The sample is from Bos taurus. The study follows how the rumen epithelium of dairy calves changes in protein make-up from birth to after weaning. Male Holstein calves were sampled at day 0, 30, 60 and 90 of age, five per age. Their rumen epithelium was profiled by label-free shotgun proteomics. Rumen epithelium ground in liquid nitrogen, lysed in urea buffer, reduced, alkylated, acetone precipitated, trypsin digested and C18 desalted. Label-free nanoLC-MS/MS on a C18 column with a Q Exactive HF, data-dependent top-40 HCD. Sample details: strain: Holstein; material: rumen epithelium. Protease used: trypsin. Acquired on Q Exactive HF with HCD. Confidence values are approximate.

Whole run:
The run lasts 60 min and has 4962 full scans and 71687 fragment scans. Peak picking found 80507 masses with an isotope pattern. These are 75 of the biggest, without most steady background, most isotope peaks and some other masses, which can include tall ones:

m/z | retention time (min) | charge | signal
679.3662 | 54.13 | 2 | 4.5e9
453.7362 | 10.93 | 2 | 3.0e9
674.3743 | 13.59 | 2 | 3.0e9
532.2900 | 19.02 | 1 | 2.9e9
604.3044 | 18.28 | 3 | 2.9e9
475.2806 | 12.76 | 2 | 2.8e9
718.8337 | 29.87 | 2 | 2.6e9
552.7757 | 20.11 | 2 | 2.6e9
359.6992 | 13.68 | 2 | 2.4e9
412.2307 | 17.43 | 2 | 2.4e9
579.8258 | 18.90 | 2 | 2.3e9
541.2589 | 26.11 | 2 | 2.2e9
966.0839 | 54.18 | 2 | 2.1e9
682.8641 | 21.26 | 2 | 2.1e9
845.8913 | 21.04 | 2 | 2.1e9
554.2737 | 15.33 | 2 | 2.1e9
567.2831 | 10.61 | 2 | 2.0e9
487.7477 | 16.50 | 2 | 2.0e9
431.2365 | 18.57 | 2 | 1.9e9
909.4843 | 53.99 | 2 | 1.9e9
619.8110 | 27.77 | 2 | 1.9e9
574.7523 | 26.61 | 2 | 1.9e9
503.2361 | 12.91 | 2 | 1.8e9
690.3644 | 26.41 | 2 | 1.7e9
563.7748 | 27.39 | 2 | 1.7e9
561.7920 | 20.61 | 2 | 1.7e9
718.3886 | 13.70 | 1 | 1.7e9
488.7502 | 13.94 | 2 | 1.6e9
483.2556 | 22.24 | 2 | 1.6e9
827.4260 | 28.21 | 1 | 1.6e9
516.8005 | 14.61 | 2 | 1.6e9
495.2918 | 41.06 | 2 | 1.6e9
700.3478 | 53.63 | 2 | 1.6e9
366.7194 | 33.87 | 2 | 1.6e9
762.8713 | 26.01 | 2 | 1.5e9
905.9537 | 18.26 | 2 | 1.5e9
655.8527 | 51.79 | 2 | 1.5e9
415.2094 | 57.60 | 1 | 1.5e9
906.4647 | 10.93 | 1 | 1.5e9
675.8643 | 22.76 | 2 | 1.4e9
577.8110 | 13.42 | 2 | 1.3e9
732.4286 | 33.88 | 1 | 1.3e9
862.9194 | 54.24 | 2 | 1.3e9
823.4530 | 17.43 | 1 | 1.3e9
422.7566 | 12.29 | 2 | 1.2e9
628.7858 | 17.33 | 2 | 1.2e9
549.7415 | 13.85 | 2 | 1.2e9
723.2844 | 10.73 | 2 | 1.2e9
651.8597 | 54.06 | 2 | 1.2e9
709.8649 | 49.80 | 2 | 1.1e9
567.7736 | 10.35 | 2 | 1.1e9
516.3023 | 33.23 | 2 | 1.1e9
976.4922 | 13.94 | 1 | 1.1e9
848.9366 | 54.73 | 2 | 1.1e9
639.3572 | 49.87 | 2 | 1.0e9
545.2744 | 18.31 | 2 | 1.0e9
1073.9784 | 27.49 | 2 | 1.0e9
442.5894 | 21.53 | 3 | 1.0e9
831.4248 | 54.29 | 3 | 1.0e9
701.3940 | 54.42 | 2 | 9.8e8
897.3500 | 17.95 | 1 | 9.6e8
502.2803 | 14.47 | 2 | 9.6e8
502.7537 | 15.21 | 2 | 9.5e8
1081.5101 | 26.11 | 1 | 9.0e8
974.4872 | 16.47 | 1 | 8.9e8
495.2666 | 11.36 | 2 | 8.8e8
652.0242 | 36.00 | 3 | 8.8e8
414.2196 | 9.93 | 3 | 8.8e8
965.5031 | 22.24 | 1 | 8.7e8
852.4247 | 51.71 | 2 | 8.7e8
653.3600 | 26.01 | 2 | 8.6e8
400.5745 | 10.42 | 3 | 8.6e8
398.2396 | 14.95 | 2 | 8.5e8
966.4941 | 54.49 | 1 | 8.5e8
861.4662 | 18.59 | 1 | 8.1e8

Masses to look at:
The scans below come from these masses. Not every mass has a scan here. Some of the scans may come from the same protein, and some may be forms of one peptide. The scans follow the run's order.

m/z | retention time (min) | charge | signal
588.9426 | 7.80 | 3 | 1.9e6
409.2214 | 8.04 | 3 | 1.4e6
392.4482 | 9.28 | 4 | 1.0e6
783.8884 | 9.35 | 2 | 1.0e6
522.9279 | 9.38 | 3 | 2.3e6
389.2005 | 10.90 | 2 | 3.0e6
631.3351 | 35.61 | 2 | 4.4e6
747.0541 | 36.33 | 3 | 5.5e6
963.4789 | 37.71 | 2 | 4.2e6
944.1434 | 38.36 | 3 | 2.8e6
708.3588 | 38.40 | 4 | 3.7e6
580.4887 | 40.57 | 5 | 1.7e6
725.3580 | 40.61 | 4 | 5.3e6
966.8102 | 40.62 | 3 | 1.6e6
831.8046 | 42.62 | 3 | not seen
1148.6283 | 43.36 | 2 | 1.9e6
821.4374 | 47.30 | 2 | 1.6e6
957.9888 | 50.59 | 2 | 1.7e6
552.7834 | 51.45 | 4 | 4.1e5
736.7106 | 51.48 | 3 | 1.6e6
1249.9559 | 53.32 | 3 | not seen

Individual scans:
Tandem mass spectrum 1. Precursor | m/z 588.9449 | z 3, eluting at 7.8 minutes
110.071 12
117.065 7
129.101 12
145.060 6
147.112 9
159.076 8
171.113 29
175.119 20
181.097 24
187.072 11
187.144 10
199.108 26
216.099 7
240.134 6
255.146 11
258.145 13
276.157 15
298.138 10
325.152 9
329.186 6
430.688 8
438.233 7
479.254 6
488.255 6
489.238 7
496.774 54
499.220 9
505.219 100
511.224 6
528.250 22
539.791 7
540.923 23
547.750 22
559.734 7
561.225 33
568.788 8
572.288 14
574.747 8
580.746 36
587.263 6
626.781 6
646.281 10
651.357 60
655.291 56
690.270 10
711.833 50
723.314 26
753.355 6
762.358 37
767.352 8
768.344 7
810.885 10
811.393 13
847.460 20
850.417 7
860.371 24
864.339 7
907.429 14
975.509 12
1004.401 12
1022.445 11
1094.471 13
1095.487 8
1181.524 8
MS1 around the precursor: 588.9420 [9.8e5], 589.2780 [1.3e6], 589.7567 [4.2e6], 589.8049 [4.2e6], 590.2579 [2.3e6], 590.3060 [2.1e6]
Peaks accounted for:
147.112,y1
276.157,y2
723.314,y7
860.371,y8
430.688,y8^2
499.220,y9^2
1094.471,y10
547.750,y10^2
1181.524,y11
626.781,y12^2
655.291,y13^2
711.833,y14^2
762.358,y15^2
810.885,y16^2
540.923,y16^3
145.060,b2
129.101,y1-H2O
258.145,y2-H2O
646.281,y13-H2O^2
753.355,y15-H2O^2
325.152,b4-H2O
438.233,b5-H2O
117.065,a2
216.099,internal GAS
110.071,immonium H
811.393,y16^2+i
Match: GSPTLGASPHHSSSGEEK - 0.99
Source protein: Rab11 family-interacting protein 5 (RAB11FIP5, E1BNE5)

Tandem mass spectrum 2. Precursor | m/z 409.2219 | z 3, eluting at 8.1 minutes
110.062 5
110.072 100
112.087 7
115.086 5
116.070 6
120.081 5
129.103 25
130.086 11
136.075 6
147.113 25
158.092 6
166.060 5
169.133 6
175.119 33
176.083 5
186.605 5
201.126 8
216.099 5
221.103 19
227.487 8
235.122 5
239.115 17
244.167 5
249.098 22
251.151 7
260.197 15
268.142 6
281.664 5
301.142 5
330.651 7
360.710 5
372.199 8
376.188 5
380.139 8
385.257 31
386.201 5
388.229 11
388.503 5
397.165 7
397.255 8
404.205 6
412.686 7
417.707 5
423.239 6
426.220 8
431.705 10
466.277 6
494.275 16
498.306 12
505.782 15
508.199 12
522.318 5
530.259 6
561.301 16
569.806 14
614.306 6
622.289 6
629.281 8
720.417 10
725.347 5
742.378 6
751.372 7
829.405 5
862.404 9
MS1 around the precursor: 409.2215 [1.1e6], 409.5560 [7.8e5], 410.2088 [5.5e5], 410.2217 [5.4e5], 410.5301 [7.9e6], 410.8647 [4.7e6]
Peaks accounted for:
147.113,y1
260.197,y2
397.255,y3
498.306,y4
505.782,y8^2
569.806,y9^2
216.099,b2
372.199,b3
186.605,b3^2
629.281,b5
829.405,b7
129.103,y1-H2O
130.086,y1-NH3
561.301,y9-NH3^2
110.072,immonium H
112.087,immonium R-NH3
Match: SQRPC[Carbamidomethyl]VTHIK - 0.99
Source protein: KLF transcription factor 5 (KLF5, A4IFB2)

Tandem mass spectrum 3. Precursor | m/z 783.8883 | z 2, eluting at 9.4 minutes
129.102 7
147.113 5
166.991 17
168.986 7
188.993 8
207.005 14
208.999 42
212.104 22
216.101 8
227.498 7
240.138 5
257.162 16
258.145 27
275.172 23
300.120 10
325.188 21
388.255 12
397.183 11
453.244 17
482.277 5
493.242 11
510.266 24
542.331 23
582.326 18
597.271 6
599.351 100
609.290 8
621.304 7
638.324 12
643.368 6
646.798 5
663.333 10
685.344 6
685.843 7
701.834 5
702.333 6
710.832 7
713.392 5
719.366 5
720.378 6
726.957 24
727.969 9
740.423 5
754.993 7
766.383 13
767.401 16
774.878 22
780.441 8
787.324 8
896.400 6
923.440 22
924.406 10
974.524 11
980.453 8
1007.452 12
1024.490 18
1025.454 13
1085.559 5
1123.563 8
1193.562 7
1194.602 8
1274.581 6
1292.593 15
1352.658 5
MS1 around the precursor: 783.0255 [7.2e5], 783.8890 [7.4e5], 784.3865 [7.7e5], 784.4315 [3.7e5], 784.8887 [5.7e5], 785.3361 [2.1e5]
Peaks accounted for:
147.113,y1
275.172,y2
542.331,y5
643.368,y6
780.441,y7
974.524,y9
719.366,y13^2
787.324,b7
924.406,b8
1025.454,b9
597.271,b11^2
1292.593,b12
646.798,b12^2
710.832,b13^2
129.102,y1-H2O
257.162,y2-H2O
258.145,y2-NH3
1085.559,y10-NH3
300.120,b3-H2O
1007.452,b9-H2O
1274.581,b12-H2O
701.834,b13-H2O^2
702.333,b13-NH3^2
896.400,a8
774.878,precursor-H2O^2
Match: ESTFQGHHTPAVQK - 0.99
Source protein: Cytochrome c oxidase subunit 3 (MT-CO3, P00415)

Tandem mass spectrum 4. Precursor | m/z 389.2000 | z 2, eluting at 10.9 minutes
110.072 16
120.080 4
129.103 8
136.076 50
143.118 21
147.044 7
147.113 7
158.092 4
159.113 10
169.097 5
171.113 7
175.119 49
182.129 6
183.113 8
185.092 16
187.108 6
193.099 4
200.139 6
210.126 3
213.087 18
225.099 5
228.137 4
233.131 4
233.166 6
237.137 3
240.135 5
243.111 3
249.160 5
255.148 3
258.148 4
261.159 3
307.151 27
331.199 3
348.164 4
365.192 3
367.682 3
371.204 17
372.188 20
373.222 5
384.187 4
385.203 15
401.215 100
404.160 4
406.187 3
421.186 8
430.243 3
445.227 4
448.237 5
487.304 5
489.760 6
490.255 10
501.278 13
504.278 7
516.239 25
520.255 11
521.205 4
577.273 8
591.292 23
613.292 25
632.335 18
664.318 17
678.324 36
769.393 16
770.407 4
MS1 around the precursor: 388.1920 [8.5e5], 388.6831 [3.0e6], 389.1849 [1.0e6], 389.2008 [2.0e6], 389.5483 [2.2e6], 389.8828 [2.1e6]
Peaks accounted for:
175.119,y1
421.186,y3
520.255,y4
591.292,y5
678.324,y6
187.108,b2
258.148,b3
158.092,y1-NH3
404.160,y3-NH3
169.097,b2-H2O
240.135,b3-H2O
159.113,a2
Match: VSAVMDR - 0.99
Source protein: Charged multivesicular body protein 1A (CHMP1A, Q32KR9)

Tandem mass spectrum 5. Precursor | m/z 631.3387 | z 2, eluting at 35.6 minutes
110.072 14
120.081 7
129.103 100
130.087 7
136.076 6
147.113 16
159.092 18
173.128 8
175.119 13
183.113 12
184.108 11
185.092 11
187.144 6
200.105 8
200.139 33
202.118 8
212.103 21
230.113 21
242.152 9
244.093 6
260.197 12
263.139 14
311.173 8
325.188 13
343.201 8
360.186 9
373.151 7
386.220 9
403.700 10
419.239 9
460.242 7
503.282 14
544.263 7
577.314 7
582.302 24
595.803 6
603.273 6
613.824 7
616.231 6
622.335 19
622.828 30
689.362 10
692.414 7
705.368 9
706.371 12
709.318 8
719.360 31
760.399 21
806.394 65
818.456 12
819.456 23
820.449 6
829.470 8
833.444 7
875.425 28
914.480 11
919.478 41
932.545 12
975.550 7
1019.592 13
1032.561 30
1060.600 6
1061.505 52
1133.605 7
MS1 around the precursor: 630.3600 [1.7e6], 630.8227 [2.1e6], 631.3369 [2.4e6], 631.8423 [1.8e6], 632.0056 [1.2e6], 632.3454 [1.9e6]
Peaks accounted for:
147.113,y1
260.197,y2
577.314,y5
1133.605,y10
244.093,b2
129.103,y1-H2O
130.087,y1-NH3
622.335,precursor-H2O^2
622.828,precursor-NH3^2
Match: QDLAKETESLK - 0.90
Source protein: Golgin B1 (GOLGB1, A0AAA9SMB5)

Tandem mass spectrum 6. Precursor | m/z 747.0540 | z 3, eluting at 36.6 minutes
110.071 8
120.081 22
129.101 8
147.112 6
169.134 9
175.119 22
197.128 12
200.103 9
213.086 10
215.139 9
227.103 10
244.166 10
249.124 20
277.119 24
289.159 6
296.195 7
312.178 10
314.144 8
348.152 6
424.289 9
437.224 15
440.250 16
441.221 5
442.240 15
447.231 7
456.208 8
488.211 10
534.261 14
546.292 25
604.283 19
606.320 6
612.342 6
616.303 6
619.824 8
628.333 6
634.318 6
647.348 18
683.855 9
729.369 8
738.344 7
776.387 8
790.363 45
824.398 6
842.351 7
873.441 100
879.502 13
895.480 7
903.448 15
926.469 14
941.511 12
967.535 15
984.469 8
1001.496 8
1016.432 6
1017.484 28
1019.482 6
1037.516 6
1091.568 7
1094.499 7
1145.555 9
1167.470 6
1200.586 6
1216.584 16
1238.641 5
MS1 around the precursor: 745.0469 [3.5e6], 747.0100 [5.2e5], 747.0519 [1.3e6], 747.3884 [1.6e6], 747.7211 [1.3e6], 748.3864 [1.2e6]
Peaks accounted for: no ion series assigned
Match: unassigned

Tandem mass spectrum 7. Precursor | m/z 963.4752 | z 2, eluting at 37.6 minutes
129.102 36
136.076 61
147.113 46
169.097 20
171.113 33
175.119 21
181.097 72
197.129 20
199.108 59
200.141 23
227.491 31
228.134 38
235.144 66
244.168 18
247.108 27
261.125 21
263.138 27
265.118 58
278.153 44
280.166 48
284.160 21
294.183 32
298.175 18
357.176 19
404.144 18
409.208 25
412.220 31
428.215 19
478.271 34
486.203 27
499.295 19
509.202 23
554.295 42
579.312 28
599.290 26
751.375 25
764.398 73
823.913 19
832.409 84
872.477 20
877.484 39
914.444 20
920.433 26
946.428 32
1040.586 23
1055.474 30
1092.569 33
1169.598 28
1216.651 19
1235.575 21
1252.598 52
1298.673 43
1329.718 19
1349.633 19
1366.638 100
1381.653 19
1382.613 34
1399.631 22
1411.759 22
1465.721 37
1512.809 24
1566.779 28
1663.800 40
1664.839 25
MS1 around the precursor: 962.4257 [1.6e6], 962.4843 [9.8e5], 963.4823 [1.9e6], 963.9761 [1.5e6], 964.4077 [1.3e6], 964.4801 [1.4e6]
Peaks accounted for:
147.113,y1
278.153,y2
478.271,y4
579.312,y5
764.398,y7
877.484,y8
1092.569,y10
1252.598,y11
1366.638,y12
1465.721,y13
1566.779,y14
1663.800,y15
832.409,y15^2
263.138,b2
129.102,y1-H2O
261.125,y2-NH3
1235.575,y11-NH3
1349.633,y12-NH3
823.913,y15-NH3^2
235.144,a2
171.113,internal LG
181.097,internal PT-H2O
199.108,internal PT
280.166,internal PTV-H2O
298.175,internal PTV
412.220,internal PTVN
136.076,immonium Y
Match: VYPTVNC[Carbamidomethyl]QSLGQTSLMK - 0.99
Source protein: a variant or close relative of Kininogen-1 (KNG1, P01044)
Another precursor seems to contribute: NLEAVETLGSTSTIC[Carbamidomethyl]SDK/2 at m/z 962.96, with b2 228.134, b3 357.176, b4 428.215, y4 509.202, y10 1055.474

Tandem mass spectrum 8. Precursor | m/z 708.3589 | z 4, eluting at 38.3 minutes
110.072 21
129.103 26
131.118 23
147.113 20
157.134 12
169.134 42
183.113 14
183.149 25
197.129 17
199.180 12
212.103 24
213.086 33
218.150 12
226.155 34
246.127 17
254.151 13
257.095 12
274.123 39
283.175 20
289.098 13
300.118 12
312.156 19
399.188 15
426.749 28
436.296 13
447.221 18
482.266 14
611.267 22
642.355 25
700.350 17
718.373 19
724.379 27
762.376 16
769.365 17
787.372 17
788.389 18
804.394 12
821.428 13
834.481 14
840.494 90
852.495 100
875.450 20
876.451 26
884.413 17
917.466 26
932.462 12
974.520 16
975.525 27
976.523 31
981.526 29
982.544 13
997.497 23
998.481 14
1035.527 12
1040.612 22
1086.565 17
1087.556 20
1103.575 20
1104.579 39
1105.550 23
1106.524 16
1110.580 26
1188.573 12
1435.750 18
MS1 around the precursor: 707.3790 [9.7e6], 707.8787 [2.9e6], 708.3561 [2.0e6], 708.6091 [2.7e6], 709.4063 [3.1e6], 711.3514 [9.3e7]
Peaks accounted for:
147.113,y1
218.150,y2
642.355,y6
852.495,y8
426.749,y8^2
981.526,y9
1110.580,y10
1435.750,y13
718.373,y13^2
917.466,y17^2
1086.565,y20^2
274.123,b2
787.372,b7
884.413,b8
997.497,b9
804.394,b15^2
129.103,y1-H2O
834.481,y8-H2O
482.266,y9-H2O^2
246.127,a2
289.098,internal C[Carbamidomethyl]AG
300.118,internal DSP
312.156,internal PVD
399.188,internal PVDS
436.296,internal PKPI
611.267,internal PVDSPD
110.072,immonium H
Match: LC[Carbamidomethyl]AGC[Carbamidomethyl]PKPIPVDSPDLEEPLSHSIAK - 0.99
Source protein: Kininogen-1 (KNG1, P01044)

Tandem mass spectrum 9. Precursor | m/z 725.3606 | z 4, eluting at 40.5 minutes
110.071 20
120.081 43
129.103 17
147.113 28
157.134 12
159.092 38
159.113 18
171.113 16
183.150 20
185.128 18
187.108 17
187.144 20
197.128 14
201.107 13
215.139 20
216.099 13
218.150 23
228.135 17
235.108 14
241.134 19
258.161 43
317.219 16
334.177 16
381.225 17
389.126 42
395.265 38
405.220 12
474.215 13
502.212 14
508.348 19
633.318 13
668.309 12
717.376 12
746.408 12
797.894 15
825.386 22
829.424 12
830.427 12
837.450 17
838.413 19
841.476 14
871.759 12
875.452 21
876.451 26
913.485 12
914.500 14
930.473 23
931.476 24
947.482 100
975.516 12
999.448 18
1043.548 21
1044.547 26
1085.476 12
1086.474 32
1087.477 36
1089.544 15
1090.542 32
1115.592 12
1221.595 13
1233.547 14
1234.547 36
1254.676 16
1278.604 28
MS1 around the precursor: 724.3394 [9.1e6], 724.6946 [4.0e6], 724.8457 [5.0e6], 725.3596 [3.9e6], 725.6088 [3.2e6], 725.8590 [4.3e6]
Peaks accounted for:
147.113,y1
218.150,y2
317.219,y3
159.113,y3^2
717.376,y7
797.894,y15^2
871.759,y24^3
129.103,y1-H2O
975.516,y18-H2O^2
258.161,a2
110.071,immonium H
120.081,immonium F
159.092,immonium W
Match: WVGGHHPC[Carbamidomethyl]FIIAEIGQNHQGDLDVAK - 0.90
Source protein: N-acetylneuraminate-9-phosphate synthase (NANS, Q1RMX7)

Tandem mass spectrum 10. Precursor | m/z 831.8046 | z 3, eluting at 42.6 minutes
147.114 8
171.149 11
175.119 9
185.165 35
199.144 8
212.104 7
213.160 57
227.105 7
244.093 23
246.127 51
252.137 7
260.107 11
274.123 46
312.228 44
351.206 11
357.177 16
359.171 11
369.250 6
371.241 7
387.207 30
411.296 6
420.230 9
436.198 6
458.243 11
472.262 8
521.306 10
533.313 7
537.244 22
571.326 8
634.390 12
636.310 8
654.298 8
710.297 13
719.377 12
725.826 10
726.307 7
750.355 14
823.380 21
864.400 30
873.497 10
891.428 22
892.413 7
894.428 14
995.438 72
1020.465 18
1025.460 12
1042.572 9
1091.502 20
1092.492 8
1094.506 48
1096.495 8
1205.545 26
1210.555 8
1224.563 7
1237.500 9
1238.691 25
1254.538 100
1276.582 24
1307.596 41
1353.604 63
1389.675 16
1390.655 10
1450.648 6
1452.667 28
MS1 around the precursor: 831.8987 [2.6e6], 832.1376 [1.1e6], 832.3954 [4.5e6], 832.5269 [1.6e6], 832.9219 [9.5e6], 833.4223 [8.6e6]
Peaks accounted for:
175.119,y1
371.241,y3
1042.572,y9
571.326,y10^2
1238.691,y11
873.497,b8
521.306,b10^2
Match: LAIHNPNLPATLPVTSQNIQPVR - 0.90
Source protein: KLF transcription factor 5 (KLF5, A4IFB2)
Another precursor seems to contribute: C[Carbamidomethyl]LLANAEGDGELC[Carbamidomethyl]IK/2 at m/z 831.90, with y1 147.114, b2 274.123, b3 387.207, y3 420.230, b4 458.243, y4 533.313, y6 719.377, y8 891.428, y9 1020.465, y10 1091.502, y11 1205.545, y12 1276.582, y13 1389.675

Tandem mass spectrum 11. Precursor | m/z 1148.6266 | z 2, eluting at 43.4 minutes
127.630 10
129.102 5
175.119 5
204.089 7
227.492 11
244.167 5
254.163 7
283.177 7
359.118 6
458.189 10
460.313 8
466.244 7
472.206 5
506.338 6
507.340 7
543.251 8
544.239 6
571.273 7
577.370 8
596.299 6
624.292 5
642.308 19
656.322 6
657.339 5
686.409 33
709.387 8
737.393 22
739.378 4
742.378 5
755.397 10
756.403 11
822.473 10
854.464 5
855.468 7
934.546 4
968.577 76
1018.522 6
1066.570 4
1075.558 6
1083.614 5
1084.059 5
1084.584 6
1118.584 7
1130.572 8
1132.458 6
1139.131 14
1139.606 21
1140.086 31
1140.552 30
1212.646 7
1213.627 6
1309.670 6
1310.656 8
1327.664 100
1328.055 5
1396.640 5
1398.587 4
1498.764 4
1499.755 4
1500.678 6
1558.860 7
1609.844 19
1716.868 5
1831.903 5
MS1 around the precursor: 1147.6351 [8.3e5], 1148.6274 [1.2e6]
Peaks accounted for:
460.313,y4
686.409,y6
968.577,y9
1083.614,y10
1558.860,y14
254.163,b2
737.393,b7
1212.646,b11
1327.664,b12
1609.844,b15
1018.522,b19^2
129.102,y1-H2O
1066.570,y10-NH3
1309.670,b12-H2O
1310.656,b12-NH3
1139.131,precursor-H2O^2
1139.606,precursor-NH3^2
283.177,internal PGK
Match: RPSAPIDFSQIDPGKPESILK as its M+1 isotope - 0.90
Source protein: LRP chaperone MESD (MESD, Q3T0U1)

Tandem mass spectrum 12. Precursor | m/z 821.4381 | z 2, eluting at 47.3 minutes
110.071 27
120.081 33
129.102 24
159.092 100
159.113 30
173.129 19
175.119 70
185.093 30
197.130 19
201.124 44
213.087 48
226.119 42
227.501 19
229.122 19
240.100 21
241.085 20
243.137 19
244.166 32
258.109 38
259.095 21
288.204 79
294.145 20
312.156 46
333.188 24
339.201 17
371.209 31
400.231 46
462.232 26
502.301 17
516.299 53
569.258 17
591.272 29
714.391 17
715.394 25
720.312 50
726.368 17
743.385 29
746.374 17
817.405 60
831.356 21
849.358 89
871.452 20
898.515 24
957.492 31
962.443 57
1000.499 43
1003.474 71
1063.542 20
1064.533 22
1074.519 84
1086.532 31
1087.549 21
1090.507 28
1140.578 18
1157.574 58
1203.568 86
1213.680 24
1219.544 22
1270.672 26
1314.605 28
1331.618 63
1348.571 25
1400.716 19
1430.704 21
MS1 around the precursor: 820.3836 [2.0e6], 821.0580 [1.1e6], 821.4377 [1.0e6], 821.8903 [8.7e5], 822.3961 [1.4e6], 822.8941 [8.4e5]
Peaks accounted for:
175.119,y1
288.204,y2
516.299,y4
715.394,y6
957.492,y8
1086.532,y9
1157.574,y10
1270.672,y11
371.209,b3
159.092,immonium W
Match: ALWLAENQAQPMLR as its M+1 isotope - 0.90
Another precursor seems to contribute: KMQQNIQELEEQLEEEESAR/3 at m/z 821.05, with y3 333.188, y4 462.232, y5 591.272, y6 720.312, b6 743.385, y7 849.358, b7 871.452, y8 962.443, y9 1090.507, y10 1219.544

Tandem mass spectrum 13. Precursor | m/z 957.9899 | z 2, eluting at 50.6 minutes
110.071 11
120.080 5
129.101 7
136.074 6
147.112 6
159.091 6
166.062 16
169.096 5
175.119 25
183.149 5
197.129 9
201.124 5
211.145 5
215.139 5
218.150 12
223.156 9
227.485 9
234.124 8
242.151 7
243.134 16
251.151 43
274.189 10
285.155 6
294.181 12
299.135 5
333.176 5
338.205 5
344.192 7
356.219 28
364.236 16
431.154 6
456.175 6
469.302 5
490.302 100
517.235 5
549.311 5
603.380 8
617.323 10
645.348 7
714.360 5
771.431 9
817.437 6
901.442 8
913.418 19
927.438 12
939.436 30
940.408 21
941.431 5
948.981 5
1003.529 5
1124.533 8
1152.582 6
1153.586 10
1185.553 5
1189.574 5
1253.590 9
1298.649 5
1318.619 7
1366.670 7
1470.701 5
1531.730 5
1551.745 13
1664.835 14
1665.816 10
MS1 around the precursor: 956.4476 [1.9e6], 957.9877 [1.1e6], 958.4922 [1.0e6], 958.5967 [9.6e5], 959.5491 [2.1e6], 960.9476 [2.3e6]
Peaks accounted for:
147.112,y1
218.150,y2
333.176,y3
617.323,y6
817.437,y8
1124.533,y10
1253.590,y11
1366.670,y12
1551.745,y14
1664.835,y15
901.442,y16^2
251.151,b2
364.236,b3
549.311,b5
1185.553,b10
1298.649,b11
129.101,y1-H2O
201.124,y2-NH3
223.156,a2
948.981,precursor-H2O^2
285.155,internal LGN
110.071,immonium H
120.080,immonium F
Match: IHLGQLEC[Carbamidomethyl]FSLGNLDAK - 0.99
Source protein: GDP-mannose 4,6 dehydratase (GMDS, A0AAA9TUZ6)

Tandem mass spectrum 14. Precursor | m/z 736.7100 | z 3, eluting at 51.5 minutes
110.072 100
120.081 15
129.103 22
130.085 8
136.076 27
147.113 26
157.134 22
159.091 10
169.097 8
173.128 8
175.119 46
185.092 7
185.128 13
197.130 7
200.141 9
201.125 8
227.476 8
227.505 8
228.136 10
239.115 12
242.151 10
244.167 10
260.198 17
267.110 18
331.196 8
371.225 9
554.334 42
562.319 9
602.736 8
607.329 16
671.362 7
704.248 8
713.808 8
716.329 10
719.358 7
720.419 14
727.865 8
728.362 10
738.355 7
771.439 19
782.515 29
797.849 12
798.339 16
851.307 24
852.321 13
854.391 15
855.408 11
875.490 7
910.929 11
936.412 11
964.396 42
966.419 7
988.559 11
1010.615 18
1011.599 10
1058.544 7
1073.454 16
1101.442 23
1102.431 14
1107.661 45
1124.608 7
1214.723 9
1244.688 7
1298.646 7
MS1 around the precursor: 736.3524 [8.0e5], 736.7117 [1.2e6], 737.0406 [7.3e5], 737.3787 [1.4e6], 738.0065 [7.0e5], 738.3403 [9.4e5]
Peaks accounted for:
147.113,y1
260.198,y2
782.515,y7
1010.615,y9
1107.661,y10
554.334,y10^2
267.110,b2
704.248,b5
851.307,b6
964.396,b7
1101.442,b8
713.808,b11^2
797.849,b13^2
854.391,b14^2
910.929,b15^2
129.103,y1-H2O
130.085,y1-NH3
371.225,y3-NH3
239.115,a2
157.134,internal AL-CO
169.097,internal PA
185.128,internal AL
242.151,internal LQ
607.329,internal PPMPAL
110.072,immonium H
120.081,immonium F
136.076,immonium Y
Match: HENC[Carbamidomethyl]YFLHPPMPALLQLK - 0.99
Source protein: NAD-capped RNA hydrolase NUDT12 (NUDT12, Q29RH3)

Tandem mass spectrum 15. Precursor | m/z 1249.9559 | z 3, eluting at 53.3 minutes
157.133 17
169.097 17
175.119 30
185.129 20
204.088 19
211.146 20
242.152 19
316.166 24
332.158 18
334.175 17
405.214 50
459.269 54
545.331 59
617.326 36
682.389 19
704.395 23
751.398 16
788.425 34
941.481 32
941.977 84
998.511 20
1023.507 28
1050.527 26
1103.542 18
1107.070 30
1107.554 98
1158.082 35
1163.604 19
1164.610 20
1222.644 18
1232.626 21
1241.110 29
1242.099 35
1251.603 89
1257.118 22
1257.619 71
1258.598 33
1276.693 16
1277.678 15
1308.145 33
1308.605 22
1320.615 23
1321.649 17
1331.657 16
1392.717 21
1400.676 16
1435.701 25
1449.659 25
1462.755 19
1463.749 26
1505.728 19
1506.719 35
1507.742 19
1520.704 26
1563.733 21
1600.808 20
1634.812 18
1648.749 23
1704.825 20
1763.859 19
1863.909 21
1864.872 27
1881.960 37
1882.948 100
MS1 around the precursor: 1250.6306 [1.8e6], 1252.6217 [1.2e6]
Peaks accounted for:
545.331,y5
682.389,y6
941.481,y8
998.511,y9
1400.676,y12
1563.733,y13
1864.872,y16
1257.619,y23^2
1308.145,y24^2
334.175,b3
405.214,b4
1023.507,y18-NH3^2
316.166,b3-H2O
Match: FSVAIQTC[Carbamidomethyl]LITPAEGPVVTAQ[Deamidated]YEC[Carbamidomethyl]LGC[Carbamidomethyl]VHPISTK - 0.75; FSVAIQTC[Carbamidomethyl]LITPAEGPVVTAQYEC[Carbamidomethyl]LGC[Carbamidomethyl]VHPISTK as its M+1 isotope - 0.05
Source protein: Kininogen-1 (KNG1, P01044) (or a close relative)

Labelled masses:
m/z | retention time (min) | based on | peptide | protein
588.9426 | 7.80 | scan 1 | GSPTLGASPHHSSSGEEK | RAB11FIP5
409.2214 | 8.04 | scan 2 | SQRPC[Carbamidomethyl]VTHIK | KLF5
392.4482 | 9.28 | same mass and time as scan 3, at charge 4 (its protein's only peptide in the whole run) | ESTFQGHHTPAVQK | MT-CO3 (rests on one peptide)
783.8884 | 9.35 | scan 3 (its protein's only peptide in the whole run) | ESTFQGHHTPAVQK | MT-CO3 (rests on one peptide)
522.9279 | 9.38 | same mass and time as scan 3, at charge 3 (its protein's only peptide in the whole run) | ESTFQGHHTPAVQK | MT-CO3 (rests on one peptide)
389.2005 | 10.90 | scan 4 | VSAVMDR | CHMP1A
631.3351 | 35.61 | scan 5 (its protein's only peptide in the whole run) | QDLAKETESLK | GOLGB1 (rests on one peptide)
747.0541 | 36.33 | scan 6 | not assigned | -
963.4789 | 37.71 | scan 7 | VYPTVNC[Carbamidomethyl]QSLGQTSLMK | a variant or close relative of KNG1
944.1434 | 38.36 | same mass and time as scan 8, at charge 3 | LC[Carbamidomethyl]AGC[Carbamidomethyl]PKPIPVDSPDLEEPLSHSIAK | KNG1
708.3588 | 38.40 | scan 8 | LC[Carbamidomethyl]AGC[Carbamidomethyl]PKPIPVDSPDLEEPLSHSIAK | KNG1
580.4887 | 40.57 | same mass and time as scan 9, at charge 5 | WVGGHHPC[Carbamidomethyl]FIIAEIGQNHQGDLDVAK | NANS
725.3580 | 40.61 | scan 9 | WVGGHHPC[Carbamidomethyl]FIIAEIGQNHQGDLDVAK | NANS
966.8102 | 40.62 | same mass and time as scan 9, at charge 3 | WVGGHHPC[Carbamidomethyl]FIIAEIGQNHQGDLDVAK | NANS
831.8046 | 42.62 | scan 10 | LAIHNPNLPATLPVTSQNIQPVR | KLF5
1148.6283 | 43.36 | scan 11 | RPSAPIDFSQIDPGKPESILK as its M+1 isotope | MESD
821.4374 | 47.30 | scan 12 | ALWLAENQAQPMLR as its M+1 isotope | -
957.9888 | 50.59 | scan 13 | IHLGQLEC[Carbamidomethyl]FSLGNLDAK | GMDS
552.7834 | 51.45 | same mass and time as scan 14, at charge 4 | HENC[Carbamidomethyl]YFLHPPMPALLQLK | NUDT12
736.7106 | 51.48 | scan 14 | HENC[Carbamidomethyl]YFLHPPMPALLQLK | NUDT12
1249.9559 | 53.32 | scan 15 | FSVAIQTC[Carbamidomethyl]LITPAEGPVVTAQ[Deamidated]YEC[Carbamidomethyl]LGC[Carbamidomethyl]VHPISTK (uncertain) | KNG1 (or a close relative)

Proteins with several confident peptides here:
- Scans 2 and 10: 2 peptides of KLF transcription factor 5 (KLF5, A4IFB2). These scans cover residues 150-159 and 333-355 of its 454 residues.
- Scans 7, 8 and 15: 3 peptides of Kininogen-1 (KNG1, P01044) or of its close relatives.